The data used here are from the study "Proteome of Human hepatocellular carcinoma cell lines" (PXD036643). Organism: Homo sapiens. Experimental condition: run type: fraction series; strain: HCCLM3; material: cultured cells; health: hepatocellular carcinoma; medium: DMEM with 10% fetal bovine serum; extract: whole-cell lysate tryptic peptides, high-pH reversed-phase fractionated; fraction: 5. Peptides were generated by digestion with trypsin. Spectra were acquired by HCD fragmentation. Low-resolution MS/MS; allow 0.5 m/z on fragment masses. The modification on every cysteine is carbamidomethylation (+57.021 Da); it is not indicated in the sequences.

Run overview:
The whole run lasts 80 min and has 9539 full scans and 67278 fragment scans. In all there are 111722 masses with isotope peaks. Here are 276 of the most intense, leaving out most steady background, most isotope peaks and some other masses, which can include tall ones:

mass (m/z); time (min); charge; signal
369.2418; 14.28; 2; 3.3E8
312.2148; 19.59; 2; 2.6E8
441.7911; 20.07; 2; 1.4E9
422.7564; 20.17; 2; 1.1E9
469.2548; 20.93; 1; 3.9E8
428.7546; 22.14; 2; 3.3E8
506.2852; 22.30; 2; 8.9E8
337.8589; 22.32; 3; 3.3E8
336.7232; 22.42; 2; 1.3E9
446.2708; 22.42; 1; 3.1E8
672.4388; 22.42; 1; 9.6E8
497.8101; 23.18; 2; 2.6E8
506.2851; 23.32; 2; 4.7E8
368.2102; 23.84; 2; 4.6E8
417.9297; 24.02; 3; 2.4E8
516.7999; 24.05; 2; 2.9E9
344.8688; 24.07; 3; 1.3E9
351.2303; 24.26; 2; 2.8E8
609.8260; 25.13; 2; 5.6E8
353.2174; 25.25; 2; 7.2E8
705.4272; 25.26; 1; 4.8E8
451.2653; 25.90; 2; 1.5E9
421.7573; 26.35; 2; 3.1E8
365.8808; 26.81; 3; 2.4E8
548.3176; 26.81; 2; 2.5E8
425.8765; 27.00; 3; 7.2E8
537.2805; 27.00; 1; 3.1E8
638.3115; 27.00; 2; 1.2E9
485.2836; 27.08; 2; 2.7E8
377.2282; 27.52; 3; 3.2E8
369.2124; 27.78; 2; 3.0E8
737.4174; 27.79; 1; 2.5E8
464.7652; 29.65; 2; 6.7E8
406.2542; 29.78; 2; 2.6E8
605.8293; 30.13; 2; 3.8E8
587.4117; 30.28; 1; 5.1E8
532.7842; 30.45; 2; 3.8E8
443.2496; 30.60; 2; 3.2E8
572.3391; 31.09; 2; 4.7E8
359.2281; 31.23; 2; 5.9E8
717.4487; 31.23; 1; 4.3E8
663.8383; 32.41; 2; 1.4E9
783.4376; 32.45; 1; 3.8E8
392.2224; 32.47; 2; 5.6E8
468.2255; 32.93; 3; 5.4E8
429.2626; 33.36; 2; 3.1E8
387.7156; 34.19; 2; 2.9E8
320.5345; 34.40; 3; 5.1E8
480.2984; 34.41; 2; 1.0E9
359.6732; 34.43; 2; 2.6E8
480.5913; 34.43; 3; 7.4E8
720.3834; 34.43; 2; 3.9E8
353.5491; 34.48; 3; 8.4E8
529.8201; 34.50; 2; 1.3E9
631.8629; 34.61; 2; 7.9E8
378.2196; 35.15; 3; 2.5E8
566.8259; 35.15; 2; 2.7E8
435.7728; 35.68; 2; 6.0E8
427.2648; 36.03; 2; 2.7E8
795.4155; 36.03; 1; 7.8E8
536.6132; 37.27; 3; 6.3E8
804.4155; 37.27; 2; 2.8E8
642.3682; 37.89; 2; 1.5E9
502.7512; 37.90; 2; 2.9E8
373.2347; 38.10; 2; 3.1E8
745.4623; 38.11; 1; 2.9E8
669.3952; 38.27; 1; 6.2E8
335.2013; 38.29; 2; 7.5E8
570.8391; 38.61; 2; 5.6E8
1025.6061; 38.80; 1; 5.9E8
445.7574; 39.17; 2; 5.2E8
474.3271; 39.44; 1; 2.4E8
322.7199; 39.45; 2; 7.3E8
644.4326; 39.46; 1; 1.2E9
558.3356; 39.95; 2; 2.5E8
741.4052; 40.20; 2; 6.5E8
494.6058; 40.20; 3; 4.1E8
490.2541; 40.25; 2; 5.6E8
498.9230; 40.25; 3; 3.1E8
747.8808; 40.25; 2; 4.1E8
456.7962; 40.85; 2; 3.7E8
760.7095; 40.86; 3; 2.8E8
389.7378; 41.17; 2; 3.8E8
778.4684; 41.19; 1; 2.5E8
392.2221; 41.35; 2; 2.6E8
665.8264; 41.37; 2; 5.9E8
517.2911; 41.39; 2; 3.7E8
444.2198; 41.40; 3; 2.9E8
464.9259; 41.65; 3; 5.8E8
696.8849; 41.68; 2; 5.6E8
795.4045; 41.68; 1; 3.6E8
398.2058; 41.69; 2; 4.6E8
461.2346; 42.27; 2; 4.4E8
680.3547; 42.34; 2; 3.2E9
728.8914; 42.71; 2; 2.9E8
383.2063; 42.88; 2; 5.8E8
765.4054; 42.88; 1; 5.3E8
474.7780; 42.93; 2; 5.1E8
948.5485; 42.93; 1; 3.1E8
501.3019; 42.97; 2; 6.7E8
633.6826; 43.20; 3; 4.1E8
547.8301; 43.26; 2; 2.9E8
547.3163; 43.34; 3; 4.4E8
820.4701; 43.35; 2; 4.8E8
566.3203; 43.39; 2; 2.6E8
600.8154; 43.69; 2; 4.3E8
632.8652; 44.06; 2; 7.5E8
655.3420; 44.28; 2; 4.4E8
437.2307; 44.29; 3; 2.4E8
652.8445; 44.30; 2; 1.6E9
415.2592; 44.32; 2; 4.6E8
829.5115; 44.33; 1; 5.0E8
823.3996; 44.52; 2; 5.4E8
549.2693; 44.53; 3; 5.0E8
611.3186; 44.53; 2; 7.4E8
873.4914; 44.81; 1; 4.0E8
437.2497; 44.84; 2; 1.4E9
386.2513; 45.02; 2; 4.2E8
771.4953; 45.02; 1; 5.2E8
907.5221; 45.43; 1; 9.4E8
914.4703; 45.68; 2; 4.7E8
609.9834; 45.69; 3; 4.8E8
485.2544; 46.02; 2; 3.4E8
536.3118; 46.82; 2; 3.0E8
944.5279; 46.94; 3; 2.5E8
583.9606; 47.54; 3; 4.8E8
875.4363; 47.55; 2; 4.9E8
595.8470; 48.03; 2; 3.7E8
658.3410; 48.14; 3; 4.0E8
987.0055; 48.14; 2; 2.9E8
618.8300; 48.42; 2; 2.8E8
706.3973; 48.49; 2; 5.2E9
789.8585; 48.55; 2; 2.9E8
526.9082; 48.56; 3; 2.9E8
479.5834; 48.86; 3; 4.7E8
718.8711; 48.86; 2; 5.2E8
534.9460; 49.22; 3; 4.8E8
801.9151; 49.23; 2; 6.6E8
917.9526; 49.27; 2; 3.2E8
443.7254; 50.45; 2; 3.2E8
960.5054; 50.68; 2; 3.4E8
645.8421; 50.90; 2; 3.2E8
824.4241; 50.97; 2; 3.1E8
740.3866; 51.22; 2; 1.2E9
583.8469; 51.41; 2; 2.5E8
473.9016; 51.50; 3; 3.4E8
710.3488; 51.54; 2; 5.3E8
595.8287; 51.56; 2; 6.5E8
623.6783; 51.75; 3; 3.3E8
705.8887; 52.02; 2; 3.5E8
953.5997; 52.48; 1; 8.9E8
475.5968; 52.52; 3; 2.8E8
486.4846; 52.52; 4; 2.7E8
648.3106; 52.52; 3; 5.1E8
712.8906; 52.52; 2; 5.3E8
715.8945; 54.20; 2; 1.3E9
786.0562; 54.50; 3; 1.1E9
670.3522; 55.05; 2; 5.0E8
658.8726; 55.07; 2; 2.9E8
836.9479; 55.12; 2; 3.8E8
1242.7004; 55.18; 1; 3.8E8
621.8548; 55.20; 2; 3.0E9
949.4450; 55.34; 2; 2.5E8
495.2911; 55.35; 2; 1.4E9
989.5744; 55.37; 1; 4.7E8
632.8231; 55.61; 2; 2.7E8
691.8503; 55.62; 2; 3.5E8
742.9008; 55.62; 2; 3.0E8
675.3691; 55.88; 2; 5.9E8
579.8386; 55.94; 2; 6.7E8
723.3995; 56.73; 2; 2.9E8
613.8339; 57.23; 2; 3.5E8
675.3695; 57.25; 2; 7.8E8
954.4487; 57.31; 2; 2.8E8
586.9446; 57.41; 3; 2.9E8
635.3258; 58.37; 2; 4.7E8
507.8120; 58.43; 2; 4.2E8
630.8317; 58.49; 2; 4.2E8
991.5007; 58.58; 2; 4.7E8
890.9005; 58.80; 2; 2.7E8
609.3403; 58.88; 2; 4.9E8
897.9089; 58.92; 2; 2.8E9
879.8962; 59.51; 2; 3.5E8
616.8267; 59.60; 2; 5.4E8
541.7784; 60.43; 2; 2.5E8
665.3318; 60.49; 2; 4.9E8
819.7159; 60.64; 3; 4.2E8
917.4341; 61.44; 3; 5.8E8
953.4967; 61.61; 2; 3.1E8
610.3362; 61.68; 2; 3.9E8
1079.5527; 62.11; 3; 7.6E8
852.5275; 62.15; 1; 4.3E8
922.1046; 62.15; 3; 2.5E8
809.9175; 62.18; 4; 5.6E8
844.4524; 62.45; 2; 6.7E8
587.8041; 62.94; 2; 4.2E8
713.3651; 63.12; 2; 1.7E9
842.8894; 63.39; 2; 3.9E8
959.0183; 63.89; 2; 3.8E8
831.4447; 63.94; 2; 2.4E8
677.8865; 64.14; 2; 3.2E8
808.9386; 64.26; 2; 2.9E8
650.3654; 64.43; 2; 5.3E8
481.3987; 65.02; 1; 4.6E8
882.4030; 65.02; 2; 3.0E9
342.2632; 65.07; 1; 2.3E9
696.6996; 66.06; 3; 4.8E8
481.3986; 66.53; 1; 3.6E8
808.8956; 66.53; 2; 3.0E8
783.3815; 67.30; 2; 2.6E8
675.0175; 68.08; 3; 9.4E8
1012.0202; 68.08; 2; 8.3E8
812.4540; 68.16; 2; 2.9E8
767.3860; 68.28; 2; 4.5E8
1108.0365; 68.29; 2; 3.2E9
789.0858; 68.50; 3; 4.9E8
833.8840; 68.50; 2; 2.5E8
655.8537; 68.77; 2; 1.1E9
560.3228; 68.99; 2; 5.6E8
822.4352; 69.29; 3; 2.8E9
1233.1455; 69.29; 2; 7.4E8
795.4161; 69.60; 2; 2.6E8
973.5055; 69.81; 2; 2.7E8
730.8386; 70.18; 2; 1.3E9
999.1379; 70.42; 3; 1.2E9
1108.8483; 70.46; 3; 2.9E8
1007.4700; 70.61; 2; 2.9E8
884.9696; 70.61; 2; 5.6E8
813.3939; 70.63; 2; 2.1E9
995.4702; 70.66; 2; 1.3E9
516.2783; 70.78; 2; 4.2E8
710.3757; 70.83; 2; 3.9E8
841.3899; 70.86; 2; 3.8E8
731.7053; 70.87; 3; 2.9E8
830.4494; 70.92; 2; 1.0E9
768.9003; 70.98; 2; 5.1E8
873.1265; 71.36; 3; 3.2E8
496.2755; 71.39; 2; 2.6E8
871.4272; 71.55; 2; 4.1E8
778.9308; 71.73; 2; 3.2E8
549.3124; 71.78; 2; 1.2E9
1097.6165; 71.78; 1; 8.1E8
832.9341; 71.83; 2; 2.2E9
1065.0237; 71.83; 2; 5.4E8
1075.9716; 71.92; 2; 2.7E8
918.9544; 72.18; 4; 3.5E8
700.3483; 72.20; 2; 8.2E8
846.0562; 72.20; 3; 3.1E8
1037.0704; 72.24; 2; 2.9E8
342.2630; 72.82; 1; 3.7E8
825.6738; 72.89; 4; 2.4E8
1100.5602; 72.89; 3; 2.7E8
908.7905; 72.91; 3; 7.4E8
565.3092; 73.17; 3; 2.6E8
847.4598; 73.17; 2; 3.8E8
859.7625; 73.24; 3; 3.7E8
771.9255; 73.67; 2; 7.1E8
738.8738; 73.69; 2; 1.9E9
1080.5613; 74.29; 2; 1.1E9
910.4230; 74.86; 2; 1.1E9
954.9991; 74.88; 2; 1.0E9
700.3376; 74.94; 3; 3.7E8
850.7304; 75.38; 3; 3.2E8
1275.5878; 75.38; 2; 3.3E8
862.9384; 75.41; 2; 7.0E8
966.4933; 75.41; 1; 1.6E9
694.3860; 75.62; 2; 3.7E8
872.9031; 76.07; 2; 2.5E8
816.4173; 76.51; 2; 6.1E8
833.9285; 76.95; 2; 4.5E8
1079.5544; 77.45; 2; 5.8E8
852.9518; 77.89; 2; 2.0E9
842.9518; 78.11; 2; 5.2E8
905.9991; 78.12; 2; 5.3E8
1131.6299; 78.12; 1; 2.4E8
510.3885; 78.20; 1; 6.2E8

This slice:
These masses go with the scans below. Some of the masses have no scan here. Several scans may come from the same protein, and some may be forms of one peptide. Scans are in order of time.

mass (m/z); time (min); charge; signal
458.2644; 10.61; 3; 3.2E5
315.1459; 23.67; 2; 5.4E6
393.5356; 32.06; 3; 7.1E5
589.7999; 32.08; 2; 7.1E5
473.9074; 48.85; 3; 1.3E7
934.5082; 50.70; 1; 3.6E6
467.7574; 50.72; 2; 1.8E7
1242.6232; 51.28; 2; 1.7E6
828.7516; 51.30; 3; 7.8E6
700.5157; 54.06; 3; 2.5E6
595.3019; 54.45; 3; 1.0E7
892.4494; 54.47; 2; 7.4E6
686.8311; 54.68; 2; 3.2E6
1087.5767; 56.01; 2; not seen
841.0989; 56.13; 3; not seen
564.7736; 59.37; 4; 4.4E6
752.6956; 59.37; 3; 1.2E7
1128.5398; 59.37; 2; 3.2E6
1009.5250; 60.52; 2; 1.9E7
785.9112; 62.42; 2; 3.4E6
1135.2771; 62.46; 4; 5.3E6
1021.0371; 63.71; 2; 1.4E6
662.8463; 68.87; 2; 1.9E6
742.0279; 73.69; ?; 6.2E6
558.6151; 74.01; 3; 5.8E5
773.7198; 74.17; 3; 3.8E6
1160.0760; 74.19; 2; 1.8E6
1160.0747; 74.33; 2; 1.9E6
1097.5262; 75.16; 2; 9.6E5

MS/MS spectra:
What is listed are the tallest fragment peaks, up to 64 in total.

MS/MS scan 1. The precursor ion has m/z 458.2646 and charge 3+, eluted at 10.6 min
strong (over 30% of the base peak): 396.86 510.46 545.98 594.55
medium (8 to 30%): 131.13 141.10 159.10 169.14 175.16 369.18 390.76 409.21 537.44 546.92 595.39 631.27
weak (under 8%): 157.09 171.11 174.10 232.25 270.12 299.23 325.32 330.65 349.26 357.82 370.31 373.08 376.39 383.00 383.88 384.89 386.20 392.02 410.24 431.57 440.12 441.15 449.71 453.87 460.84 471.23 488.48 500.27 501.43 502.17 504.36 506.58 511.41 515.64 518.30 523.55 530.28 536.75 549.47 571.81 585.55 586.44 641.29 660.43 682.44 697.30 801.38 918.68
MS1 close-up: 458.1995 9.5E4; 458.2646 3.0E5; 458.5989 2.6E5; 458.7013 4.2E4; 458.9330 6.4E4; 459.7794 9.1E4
Peptide call: KGNPDFVELLLK (prob. 45%)
Peak annotations: 594.55 y10 2+, 369.18 a4, 169.14 b2-NH3, 537.44 y9 2+, 357.82 y6 2+

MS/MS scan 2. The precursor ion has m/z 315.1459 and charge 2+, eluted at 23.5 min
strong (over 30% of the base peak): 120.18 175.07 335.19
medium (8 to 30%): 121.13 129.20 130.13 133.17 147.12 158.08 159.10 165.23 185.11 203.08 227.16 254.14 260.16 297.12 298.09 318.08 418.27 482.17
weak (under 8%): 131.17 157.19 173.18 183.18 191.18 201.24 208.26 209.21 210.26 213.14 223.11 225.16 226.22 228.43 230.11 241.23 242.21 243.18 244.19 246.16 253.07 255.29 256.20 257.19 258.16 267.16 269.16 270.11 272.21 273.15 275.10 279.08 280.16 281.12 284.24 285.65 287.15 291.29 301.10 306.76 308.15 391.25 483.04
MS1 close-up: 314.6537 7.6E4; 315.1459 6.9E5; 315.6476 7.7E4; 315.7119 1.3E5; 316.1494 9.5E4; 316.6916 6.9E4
Peptide call: no peptide assigned

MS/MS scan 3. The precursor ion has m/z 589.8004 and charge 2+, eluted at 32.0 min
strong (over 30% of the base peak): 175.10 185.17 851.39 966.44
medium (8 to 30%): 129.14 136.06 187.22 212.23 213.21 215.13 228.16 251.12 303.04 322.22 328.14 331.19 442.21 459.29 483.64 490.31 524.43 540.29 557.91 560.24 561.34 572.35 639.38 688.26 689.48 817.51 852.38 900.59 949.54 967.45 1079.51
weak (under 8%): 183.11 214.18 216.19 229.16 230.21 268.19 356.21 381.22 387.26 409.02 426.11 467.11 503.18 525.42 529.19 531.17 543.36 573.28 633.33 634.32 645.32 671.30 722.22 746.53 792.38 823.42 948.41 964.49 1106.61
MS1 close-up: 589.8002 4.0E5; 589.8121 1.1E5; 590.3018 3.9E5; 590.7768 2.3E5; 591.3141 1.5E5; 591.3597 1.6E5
Peptide call: VIDYQTHFR (prob. 99%)
Peak annotations: 966.44 y7, 185.17 a2, 851.39 y6, 175.10 y1, 560.24 y4, 967.45 y7 iso1, 688.26 y5, 328.14 b3, 459.29 y3, 1079.51 y8, 322.22 y2, 213.21 b2, 852.38 y6 iso1, 136.06 immonium Y, 483.64 y7 2+, 540.29 y8 2+, 442.21 y3-NH3, 948.41 y7-H2O, 426.11 y6 2+, 671.30 y5-NH3

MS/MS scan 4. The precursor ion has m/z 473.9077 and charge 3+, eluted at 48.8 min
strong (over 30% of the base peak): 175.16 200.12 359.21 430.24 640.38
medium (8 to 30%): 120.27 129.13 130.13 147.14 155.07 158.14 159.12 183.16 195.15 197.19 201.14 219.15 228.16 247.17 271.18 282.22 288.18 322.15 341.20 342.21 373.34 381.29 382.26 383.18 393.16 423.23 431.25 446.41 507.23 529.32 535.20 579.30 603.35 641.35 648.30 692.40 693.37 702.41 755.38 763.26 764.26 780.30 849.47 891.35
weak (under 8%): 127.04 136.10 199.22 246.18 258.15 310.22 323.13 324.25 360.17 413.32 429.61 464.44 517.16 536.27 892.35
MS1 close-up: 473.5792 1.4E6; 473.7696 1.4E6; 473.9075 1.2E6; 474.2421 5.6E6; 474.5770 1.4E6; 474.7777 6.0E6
Peptide call: GAEGDVYKAPTPSK (prob. 90%)
Peak annotations: 430.24 b5, 431.25 b5 iso1, 529.32 y5 or b6, 692.40 b7, 891.35 b9 or y8, 147.14 y1, 129.13 b2, 693.37 b7 iso1, 446.41 b9 2+ or y8 2+, 136.10 immonium Y, 258.15 b3

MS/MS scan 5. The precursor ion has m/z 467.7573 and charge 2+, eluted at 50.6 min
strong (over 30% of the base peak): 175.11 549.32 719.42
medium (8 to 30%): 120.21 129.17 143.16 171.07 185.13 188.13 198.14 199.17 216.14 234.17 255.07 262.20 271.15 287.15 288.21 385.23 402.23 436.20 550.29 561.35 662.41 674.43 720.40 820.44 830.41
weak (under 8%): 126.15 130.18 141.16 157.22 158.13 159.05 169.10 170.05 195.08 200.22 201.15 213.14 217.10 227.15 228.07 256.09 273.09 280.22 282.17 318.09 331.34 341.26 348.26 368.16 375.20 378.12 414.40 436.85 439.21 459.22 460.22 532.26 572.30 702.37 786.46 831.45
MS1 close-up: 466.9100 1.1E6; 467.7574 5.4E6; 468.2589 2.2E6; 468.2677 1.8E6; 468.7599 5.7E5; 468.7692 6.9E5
Peptide call: NTGLFNLR (prob. 99%)
Peak annotations: 719.42 y6, 549.32 y4, 175.11 y1, 402.23 y3, 662.41 y5, 216.14 b2, 188.13 a2, 199.17 b2-NH3, 720.40 y6 iso1, 385.23 y3-NH3, 120.21 immonium F, 271.15 y2-NH3, 288.21 y2, 550.29 y4 iso1, 820.44 y7, 198.14 b2-H2O, 255.07 b3-H2O, 273.09 b3, 532.26 y4-NH3, 368.16 b4-H2O, 702.37 y6-NH3

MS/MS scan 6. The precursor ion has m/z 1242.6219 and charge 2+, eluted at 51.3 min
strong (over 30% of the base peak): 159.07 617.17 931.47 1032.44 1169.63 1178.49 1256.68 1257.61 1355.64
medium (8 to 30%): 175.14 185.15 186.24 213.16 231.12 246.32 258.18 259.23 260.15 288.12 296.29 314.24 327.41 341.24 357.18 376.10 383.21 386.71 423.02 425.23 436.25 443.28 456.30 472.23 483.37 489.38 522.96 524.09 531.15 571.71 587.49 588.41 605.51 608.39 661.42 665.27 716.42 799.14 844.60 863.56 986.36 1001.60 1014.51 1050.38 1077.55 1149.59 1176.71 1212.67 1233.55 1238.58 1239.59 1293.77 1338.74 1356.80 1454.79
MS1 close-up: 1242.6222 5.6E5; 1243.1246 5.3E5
Peptide call: VLTWSGQEEVVSHTSQVQLSNR (prob. 99%)
Peak annotations: 1256.68 y11, 1355.64 y12, 1169.63 y10, 1257.61 y11 iso1, 159.07 immonium W, 617.17 y5, 931.47 y8, 1032.44 y9, 314.24 b3, 376.10 y3, 489.38 y4, 213.16 b2, 1454.79 y13, 1356.80 y12 iso1, 175.14 y1, 185.15 a2, 716.42 y6, 296.29 b3-H2O, 844.60 y7, 1014.51 y9-H2O, 1233.55 parent-H2O 2+, 1239.59 y11-NH3, 472.23 y4-NH3 or a4

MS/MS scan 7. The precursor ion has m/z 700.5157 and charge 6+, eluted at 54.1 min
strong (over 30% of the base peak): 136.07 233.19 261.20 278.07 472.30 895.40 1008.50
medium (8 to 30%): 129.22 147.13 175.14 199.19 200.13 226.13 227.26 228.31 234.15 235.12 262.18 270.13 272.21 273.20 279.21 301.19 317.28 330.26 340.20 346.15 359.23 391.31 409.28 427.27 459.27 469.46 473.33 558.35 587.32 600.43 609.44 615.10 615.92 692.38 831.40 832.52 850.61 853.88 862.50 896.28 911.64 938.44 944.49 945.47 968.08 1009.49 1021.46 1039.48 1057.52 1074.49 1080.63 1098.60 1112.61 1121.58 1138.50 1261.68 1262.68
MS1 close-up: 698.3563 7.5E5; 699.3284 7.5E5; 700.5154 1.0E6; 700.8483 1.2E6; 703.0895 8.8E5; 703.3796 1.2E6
Peptide call: HKPELSPTPQNVQTDDTLNFLDTCDLHTEHIKPSLR isolated at M+1 (prob. 80%)
Peak annotations: 472.30 y4, 831.40 b22 3+, 175.14 y1, 587.32 b5-H2O, 692.38 b6, 1098.60 y18 2+ or b10-NH3, 473.33 y4 iso1, 911.64 y15 2+, 600.43 y5, 346.15 b3-NH3, 862.50 a8, 850.61 y7, 968.08 y16 2+, 270.13 y2-H2O, 558.35 b10 2+, 609.44 y10 2+, 1080.63 y9

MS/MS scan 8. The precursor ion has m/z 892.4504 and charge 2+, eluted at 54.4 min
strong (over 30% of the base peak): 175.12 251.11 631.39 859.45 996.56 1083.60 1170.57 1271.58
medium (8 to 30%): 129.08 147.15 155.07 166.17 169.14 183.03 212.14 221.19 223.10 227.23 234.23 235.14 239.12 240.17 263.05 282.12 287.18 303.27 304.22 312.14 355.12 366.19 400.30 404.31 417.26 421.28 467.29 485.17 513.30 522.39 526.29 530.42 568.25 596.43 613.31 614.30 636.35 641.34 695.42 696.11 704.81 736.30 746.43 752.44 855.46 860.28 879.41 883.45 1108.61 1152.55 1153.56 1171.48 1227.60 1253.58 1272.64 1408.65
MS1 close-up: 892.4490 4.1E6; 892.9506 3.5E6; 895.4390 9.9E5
Peptide call: FDLHTSSHLDTLLER (prob. 99%)
Peak annotations: 1271.58 y11, 1170.57 y10, 631.39 y5, 1083.60 y9, 996.56 y8, 175.12 y1, 859.45 y7, 485.17 a4, 746.43 y6, 513.30 b4, 1272.64 y11 iso1, 1408.65 y12, 263.05 b2, 1171.48 y10 iso1, 614.30 b5, 417.26 y3, 883.45 parent-H2O 2+, 304.22 y2, 704.81 y12 2+, 860.28 y7 iso1, 636.35 y11 2+, 530.42 y4, 287.18 y2-NH3

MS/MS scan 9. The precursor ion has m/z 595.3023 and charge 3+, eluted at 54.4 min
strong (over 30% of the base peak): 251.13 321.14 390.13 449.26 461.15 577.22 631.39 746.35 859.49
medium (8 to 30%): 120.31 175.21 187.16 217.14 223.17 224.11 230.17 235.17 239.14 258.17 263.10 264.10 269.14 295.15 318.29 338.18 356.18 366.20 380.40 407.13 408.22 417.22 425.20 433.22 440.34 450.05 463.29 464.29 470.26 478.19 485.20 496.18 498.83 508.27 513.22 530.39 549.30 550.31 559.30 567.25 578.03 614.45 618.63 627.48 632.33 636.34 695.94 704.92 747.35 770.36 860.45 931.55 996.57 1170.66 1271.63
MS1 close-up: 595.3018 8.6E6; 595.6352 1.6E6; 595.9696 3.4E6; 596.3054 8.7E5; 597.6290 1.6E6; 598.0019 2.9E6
Same neutral mass as scan 8, in a different charge state and at about the same time. Recurring here: scan 8's y5, y6, y7, y8, y10, y11, y11 2+ and y12 2+.
Peptide call: FDLHTSSHLDTLLER (prob. 99%)
Peak annotations: 746.35 y6, 631.39 y5, 577.22 b10 2+, 859.49 y7, 175.21 y1, 263.10 b2, 747.35 y6 iso1, 417.22 y3, 498.83 y8 2+, 636.34 y11 2+, 704.92 y12 2+, 530.39 y4, 235.17 a2, 508.27 y13 3+, 860.45 y7 iso1, 1271.63 y11, 463.29 b8 2+, 1170.66 y10, 513.22 b4, 632.33 y5 iso1, 770.36 b7-H2O, 996.57 y8

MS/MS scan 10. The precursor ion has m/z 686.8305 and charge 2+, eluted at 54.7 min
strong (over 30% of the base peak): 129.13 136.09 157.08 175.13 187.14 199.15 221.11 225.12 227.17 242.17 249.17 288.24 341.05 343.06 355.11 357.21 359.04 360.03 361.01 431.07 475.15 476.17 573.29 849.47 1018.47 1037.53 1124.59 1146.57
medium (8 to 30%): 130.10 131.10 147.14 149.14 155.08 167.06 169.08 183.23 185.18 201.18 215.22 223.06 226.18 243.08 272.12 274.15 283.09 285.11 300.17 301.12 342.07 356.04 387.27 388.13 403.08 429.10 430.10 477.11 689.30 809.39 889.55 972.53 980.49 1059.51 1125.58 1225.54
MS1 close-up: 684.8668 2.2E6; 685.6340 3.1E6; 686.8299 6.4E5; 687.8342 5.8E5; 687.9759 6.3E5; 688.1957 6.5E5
Peptide call: M[Oxidation]TSGMYLGEIVR (prob. 99%)
Peak annotations: 1124.59 y10, 849.47 y7, 1037.53 y9, 573.29 y5, 175.13 y1, 221.11 a2, 249.17 b2, 157.08 y1-H2O, 136.09 immonium Y, 980.49 y8, 387.27 y3, 1225.54 y11, 1125.58 y10 iso1, 274.15 y2

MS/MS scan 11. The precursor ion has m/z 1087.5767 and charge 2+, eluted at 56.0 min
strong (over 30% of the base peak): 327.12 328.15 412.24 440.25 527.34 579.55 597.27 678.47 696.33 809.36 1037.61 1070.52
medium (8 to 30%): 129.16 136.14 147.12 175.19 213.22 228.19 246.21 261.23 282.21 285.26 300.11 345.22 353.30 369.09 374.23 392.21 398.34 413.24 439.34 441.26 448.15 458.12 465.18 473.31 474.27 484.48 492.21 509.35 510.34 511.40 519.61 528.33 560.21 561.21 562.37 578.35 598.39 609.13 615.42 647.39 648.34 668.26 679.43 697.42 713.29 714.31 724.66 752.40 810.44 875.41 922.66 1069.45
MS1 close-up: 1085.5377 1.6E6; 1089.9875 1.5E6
Peptide call: RILQQLGLDSTCEDSIVVK (prob. 99%)
Peak annotations: 327.12 y3-H2O, 440.25 y4-H2O, 809.36 b7, 1037.61 b9, 752.40 b6, 147.12 y1, 246.21 y2, 228.19 y2-H2O, 511.40 b4, 129.16 a1 or y1-H2O, 345.22 y3, 810.44 b7 iso1, 922.66 b8

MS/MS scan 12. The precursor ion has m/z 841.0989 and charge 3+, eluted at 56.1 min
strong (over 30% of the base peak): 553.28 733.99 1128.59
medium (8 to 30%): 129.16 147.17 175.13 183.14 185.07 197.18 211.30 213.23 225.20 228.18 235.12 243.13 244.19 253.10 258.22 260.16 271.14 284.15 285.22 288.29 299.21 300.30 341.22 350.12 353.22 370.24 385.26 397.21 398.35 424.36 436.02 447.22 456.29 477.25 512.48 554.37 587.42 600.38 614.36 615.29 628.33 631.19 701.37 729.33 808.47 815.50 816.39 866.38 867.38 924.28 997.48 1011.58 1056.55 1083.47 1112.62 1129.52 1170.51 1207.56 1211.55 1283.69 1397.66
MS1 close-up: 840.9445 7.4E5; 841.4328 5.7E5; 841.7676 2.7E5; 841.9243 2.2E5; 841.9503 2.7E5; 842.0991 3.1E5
Peptide call: LPPHDPGTPVLSVVDMHTGGEPLR (prob. 99%)
Peak annotations: 553.28 y5-H2O, 175.13 y1, 729.33 y7, 1011.58 b10, 1397.66 y13, 271.14 y2-NH3, 385.26 y3, 1211.55 y11, 1112.62 y10, 997.48 y9, 866.38 y8, 183.14 a2, 554.37 y5-H2O iso1, 288.29 y2, 628.33 y6, 815.50 b8

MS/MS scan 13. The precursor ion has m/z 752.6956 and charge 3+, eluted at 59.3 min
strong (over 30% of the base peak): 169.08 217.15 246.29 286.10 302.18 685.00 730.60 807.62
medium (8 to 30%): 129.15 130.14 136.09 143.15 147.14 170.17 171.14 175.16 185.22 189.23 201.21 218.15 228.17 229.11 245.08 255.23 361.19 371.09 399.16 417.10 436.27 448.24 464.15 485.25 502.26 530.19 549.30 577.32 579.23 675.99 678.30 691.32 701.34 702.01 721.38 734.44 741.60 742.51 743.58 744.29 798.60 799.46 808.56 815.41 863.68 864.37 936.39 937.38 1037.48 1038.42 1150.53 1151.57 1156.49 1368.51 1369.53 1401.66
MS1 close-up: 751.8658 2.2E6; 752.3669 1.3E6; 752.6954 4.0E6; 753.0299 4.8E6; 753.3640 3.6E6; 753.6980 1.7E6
Peptide call: IMGLDLPDGGHLTHGYMSDVK (prob. 99%)
Peak annotations: 217.15 a2, 807.62 y15 2+, 246.29 y2, 302.18 b3, 799.46 y7, 147.14 y1, 245.08 b2, 1037.48 y9, 936.39 y8, 701.34 y13 2+, 448.24 y4, 129.15 y1-H2O, 579.23 y5, 1150.53 y10, 228.17 y2-H2O or b2-NH3, 864.37 y16 2+, 530.19 b5, 1038.42 y9 iso1, 1151.57 y10 iso1, 937.38 y8 iso1, 485.25 b10 2+, 361.19 y3, 502.26 a5, 136.09 immonium Y, 1401.66 y13

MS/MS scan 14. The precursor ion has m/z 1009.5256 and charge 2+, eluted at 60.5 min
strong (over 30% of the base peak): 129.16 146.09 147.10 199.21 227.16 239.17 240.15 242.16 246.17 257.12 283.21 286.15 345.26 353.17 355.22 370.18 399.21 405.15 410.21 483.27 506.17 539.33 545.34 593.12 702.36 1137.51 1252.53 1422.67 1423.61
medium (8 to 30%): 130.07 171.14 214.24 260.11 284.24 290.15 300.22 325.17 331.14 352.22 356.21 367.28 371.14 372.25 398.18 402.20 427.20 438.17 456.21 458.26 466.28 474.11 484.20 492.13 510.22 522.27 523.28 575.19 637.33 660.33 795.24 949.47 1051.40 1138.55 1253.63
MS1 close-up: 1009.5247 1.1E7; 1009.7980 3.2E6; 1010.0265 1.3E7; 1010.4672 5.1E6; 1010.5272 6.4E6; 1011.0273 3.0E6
Against scan 11, the neutral mass is about 156.10 Da lighter. Shared peaks include that scan's y1, y2 and y3. Moved by the same mass: that scan's b4 to 355.22 (b3 here).
Peptide call: ILQQLGLDSTCEDSIVVK (prob. 99%)
Peak annotations: 199.21 a2, 355.22 b3, 345.26 y3, 227.16 b2, 545.34 y5, 129.16 y1-H2O, 246.17 y2, 147.10 y1, 1422.67 y13, 483.27 b4, 1252.53 y11, 1137.51 y10, 1423.61 y13 iso1, 458.26 y4, 1138.55 y10 iso1, 949.47 y8, 356.21 b3 iso1, 466.28 b4-NH3, 660.33 y6, 1253.63 y11 iso1

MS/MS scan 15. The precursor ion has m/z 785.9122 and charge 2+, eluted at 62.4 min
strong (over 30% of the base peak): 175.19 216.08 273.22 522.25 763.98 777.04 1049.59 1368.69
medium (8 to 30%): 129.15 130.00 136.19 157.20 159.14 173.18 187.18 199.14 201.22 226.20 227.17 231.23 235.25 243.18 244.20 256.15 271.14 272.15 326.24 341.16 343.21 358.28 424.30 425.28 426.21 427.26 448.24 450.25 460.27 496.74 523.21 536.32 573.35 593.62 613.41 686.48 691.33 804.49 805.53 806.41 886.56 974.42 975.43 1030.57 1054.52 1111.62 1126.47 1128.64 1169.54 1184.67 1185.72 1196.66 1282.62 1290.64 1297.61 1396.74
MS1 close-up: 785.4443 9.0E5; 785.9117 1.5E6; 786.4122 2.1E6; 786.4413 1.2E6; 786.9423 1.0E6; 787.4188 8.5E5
Peptide call: TGLIDYNQLALTAR with a sodium ion in place of a proton (+21.982 Da); the site is not settled (prob. 90%)
Peak annotations: 522.25 b5, 175.19 y1, 1049.59 y9, 777.04 parent-H2O 2+, 1368.69 a13, 1169.54 y10-NH3, 272.15 b3, 159.14 b2, 523.21 b5 iso1, 244.20 a3, 460.27 y4, 136.19 immonium Y, 157.20 y1-H2O, 1111.62 b10, 886.56 y8, 1196.66 a11, 1396.74 b13, 1282.62 y11-NH3

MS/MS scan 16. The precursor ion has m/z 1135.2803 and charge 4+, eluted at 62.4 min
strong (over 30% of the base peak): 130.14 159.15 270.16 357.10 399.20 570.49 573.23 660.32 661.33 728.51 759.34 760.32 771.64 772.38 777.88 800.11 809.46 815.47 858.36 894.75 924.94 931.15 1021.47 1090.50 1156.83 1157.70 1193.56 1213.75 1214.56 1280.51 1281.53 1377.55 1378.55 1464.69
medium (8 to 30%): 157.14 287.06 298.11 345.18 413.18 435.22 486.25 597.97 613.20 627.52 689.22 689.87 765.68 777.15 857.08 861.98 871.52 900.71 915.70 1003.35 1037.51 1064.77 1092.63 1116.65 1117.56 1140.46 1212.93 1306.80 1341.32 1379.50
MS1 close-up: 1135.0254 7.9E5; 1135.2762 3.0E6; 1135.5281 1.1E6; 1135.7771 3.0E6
Peptide call: QWDADKFEHIQTLEGHHQEIWCLAVSPSGDYVVSSSHDK isolated at M+2 (prob. 90%)
Peak annotations: 1377.55 y13, 660.32 y6, 759.34 y7, 858.36 y8, 1378.55 y13 iso1, 573.23 y5, 1280.51 y12, 1021.47 y9, 760.32 y7 iso1, 1464.69 y14, 159.15 immonium W, 399.20 y3, 1193.56 y11, 661.33 y6 iso1, 1281.53 y12 iso1, 1140.46 b9-NH3, 689.22 y13 2+, 486.25 y4, 287.06 y5 2+ or a2, 871.52 b14 2+, 298.11 b2-NH3, 413.18 b3-NH3, 1003.35 b8-NH3

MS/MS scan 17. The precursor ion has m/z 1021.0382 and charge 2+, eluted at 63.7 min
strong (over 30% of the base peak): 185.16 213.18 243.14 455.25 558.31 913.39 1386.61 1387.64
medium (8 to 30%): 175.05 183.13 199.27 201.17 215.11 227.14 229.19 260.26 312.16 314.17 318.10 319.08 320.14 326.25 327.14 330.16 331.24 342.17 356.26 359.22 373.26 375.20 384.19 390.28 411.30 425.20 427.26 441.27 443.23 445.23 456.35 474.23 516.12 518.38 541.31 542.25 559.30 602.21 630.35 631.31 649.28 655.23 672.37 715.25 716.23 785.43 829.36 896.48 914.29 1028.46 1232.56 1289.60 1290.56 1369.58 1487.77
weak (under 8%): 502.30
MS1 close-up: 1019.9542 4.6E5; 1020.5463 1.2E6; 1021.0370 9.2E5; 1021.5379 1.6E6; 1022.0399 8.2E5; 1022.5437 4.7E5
Peptide call: VILEVTPGGFDQINPATNR (prob. 99%)
Peak annotations: 1386.61 y13, 1387.64 y13 iso1, 213.18 b2, 913.39 y8, 558.31 y5, 185.16 a2, 455.25 b4, 326.25 b3, 672.37 y6, 1289.60 y12, 175.05 y1, 655.23 b6 or y6-NH3, 914.29 y8 iso1, 559.30 y5 iso1, 1369.58 y13-NH3 or b13, 1290.56 y12 iso1, 785.43 y7, 896.48 y8-NH3, 1487.77 y14, 427.26 a4, 541.31 y5-NH3, 1028.46 y9, 443.23 y4-H2O, 456.35 b4 iso1, 1232.56 y11, 390.28 y3

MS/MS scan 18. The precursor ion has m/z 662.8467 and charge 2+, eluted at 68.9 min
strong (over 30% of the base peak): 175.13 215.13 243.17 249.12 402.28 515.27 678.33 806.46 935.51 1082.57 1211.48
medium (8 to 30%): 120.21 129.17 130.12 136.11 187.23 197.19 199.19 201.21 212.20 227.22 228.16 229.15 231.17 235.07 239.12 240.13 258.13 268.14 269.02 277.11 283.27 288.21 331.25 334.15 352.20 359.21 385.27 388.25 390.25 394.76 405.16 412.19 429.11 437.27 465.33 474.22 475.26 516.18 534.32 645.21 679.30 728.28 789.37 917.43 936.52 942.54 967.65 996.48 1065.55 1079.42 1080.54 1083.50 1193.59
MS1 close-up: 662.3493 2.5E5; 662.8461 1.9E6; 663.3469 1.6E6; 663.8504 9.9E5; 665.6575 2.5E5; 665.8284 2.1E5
Peptide call: LEFEQYLNLR (prob. 99%)
Peak annotations: 1082.57 y8, 215.13 a2, 806.46 y6, 243.17 b2, 678.33 y5, 935.51 y7, 515.27 y4, 1211.48 y9, 402.28 y3, 175.13 y1, 1083.50 y8 iso1, 136.11 immonium Y, 120.21 immonium F, 288.21 y2, 390.25 b3, 385.27 y3-NH3, 1193.59 y9-H2O, 936.52 y7 iso1, 516.18 y4 iso1, 679.30 y5 iso1, 1065.55 y8-NH3

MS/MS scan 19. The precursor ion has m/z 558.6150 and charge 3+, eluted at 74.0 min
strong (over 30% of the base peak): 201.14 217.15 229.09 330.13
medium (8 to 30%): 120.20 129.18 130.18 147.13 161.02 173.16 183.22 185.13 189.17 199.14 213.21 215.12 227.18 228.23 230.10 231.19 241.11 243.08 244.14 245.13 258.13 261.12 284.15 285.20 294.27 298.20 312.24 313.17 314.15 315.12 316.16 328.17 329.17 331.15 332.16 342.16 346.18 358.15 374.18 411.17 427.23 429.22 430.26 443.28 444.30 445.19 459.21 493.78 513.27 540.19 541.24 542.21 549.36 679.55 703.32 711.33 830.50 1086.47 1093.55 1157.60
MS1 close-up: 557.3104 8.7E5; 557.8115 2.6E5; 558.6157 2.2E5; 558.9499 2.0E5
Peptide call: none found

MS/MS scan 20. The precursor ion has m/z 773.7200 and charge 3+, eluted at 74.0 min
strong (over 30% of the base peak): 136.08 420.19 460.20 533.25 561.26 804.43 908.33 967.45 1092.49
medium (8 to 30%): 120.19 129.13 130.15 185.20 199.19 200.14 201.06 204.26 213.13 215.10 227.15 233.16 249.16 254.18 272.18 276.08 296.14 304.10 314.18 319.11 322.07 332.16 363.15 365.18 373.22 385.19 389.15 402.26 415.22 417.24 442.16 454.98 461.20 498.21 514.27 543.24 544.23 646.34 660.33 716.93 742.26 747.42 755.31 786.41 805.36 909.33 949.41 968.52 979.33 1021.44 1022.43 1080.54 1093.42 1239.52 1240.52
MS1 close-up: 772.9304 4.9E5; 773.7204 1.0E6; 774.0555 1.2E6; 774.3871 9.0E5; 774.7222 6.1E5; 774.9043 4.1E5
Peptide call: INHPDSEDLAFLYGTILTDGK (prob. 99%)
Peak annotations: 1092.49 b10, 136.08 immonium Y, 804.43 y8, 908.33 b8, 533.25 y5, 967.45 y9, 420.19 y4, 120.19 immonium F, 1093.42 b10 iso1, 1021.44 b9, 1239.52 b11, 365.18 b3, 909.33 b8 iso1, 129.13 y1-H2O, 319.11 y3, 968.52 y9 iso1, 805.36 y8 iso1, 1240.52 b11 iso1, 646.34 y6, 200.14 a2, 1022.43 b9 iso1, 1080.54 y10, 747.42 y7, 786.41 y8-H2O

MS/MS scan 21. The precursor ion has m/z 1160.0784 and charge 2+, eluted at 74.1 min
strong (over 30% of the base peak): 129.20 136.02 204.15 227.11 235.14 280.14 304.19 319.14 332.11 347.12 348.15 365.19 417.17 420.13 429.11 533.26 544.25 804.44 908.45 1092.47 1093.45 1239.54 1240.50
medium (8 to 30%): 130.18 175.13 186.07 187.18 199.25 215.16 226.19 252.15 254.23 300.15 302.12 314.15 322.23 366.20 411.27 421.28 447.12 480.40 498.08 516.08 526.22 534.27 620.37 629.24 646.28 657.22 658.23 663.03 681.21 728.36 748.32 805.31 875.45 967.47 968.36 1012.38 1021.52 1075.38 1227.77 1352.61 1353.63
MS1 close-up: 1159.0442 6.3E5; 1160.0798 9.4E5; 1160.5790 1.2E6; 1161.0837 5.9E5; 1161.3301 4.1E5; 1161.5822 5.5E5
Same neutral mass as scan 20, at another charge and at about the same time. The peaks in common include that scan's b9, b10, b11, y3, y4, y5, y8 and y9.
Peptide call: INHPDSEDLAFLYGTILTDGK (prob. 99%)
Peak annotations: 204.15 y2, 365.19 b3, 420.13 y4, 1092.47 b10, 347.12 b3-H2O, 533.26 y5, 1239.54 b11, 136.02 immonium Y, 319.14 y3, 1240.50 b11 iso1, 1093.45 b10 iso1, 804.44 y8, 908.45 b8, 646.28 b6-H2O or y6, 186.07 y2-H2O, 620.37 b11 2+, 366.20 b3 iso1, 1021.52 b9, 1352.61 b12, 1353.63 b12 iso1, 1075.38 b10-NH3, 534.27 y5 iso1, 629.24 y6-NH3, 805.31 y8 iso1, 967.47 y9, 302.12 y3-NH3, 421.28 y4 iso1, 1227.77 y11

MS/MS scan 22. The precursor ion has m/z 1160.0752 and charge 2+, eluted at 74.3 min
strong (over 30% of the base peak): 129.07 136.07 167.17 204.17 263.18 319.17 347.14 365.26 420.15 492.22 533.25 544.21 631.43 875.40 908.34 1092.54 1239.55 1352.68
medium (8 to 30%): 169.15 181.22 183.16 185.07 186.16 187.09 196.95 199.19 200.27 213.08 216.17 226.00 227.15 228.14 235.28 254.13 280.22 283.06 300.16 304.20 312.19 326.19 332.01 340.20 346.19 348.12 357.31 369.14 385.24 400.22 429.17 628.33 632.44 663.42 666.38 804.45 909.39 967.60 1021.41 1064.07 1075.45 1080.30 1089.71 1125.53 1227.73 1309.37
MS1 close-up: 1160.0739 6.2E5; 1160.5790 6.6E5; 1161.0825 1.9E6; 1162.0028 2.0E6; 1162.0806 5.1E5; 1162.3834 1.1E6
Same neutral mass as scan 20, in a different charge state and at about the same time. Recurring here: scan 20's b9, b10, b11, y3, y4, y5, y8 and y9.
Peptide call: INHPDSEDLAFLYGTILTDGK (prob. 99%)
Peak annotations: 365.26 b3, 204.17 y2, 533.25 y5, 129.07 y1-H2O, 347.14 b3-H2O, 1352.68 b12, 1239.55 b11, 420.15 y4, 319.17 y3, 136.07 immonium Y, 908.34 b8, 1092.54 b10, 967.60 y9, 200.27 a2, 1227.73 y11, 1021.41 b9, 909.39 b8 iso1, 804.45 y8, 1075.45 b10-NH3, 228.14 b2, 628.33 y6-H2O

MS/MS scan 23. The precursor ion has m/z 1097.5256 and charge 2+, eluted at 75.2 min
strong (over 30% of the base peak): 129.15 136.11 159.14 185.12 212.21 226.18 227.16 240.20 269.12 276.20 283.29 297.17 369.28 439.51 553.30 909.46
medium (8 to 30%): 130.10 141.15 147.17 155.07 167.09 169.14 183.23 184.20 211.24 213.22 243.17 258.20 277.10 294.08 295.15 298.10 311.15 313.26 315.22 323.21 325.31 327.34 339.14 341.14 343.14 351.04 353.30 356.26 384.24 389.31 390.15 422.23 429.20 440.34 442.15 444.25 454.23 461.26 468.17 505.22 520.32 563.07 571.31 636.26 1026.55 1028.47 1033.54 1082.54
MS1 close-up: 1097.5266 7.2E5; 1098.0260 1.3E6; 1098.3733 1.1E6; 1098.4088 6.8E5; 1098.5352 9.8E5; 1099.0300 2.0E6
Peptide call: GSLPAGASWQNTDLFEMIEK (prob. 90%)
Peak annotations: 129.15 y1-H2O, 159.14 immonium W, 240.20 b3-H2O, 276.20 y2, 909.46 y7, 520.32 y4, 389.31 y3, 258.20 b3, 147.17 y1, 327.34 a4

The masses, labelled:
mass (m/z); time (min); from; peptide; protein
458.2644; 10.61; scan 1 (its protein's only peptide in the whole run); KGNPDFVELLLK (only a guess); ASB17, if the peptide is right (rests on one peptide)
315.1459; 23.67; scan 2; unknown; -
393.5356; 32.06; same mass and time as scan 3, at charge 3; VIDYQTHFR; TMED7 (or a close relative)
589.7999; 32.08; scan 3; VIDYQTHFR; TMED7 (or a close relative)
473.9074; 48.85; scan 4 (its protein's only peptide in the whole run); GAEGDVYKAPTPSK; DCDC2C (rests on one peptide)
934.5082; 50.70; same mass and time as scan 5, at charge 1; NTGLFNLR; THOP1
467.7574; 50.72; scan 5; NTGLFNLR; THOP1
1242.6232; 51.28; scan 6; VLTWSGQEEVVSHTSQVQLSNR; UEVLD
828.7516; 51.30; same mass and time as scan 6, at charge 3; VLTWSGQEEVVSHTSQVQLSNR; UEVLD
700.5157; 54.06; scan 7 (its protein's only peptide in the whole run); HKPELSPTPQNVQTDDTLNFLDTCDLHTEHIKPSLR isolated at M+1 (uncertain); HAUS6, if the peptide is right (rests on one peptide)
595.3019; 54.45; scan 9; FDLHTSSHLDTLLER; PPP6R1
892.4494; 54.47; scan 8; FDLHTSSHLDTLLER; PPP6R1
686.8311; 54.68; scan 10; M[Oxidation]TSGMYLGEIVR; HKDC1
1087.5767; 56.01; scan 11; RILQQLGLDSTCEDSIVVK; HKDC1
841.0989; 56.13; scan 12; LPPHDPGTPVLSVVDMHTGGEPLR; L3HYPDH
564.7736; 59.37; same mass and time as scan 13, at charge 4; IMGLDLPDGGHLTHGYMSDVK; SHMT2
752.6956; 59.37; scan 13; IMGLDLPDGGHLTHGYMSDVK; SHMT2
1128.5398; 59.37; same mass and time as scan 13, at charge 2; IMGLDLPDGGHLTHGYMSDVK; SHMT2
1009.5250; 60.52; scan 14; ILQQLGLDSTCEDSIVVK; HKDC1
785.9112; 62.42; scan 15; TGLIDYNQLALTAR with a sodium ion in place of a proton (+21.982 Da); the site is not settled; SHMT2
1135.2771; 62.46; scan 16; QWDADKFEHIQTLEGHHQEIWCLAVSPSGDYVVSSSHDK isolated at M+2; WDR3
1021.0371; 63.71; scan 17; VILEVTPGGFDQINPATNR; DNAJC13
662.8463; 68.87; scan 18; LEFEQYLNLR; DNAJC13
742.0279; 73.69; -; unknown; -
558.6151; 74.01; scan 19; unknown; -
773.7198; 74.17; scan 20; INHPDSEDLAFLYGTILTDGK; L3HYPDH
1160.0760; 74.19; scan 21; INHPDSEDLAFLYGTILTDGK; L3HYPDH
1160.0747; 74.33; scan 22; INHPDSEDLAFLYGTILTDGK; L3HYPDH
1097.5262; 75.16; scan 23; GSLPAGASWQNTDLFEMIEK; RAP1GAP

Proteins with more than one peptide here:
- Scans 10, 11 and 14: 3 peptides of Hexokinase HKDC1 (HKDC1, Q2TB90). These scans cover residues 743-754 and 801-819 of its 917 residues.
- Scans 12, 20, 21 and 22: 2 peptides of Trans-3-hydroxy-L-proline dehydratase (L3HYPDH, Q96EM0). These scans cover residues 10-33 and 229-249 of its 354 residues.
- Scans 13 and 15: 2 peptides of Serine hydroxymethyltransferase, mitochondrial (SHMT2, P34897). These scans cover residues 161-181 and 201-214 of its 504 residues.
- Scans 17 and 18: 2 peptides of DnaJ homolog subfamily C member 13 (DNAJC13, O75165). These scans cover residues 128-146 and 213-222 of its 2243 residues.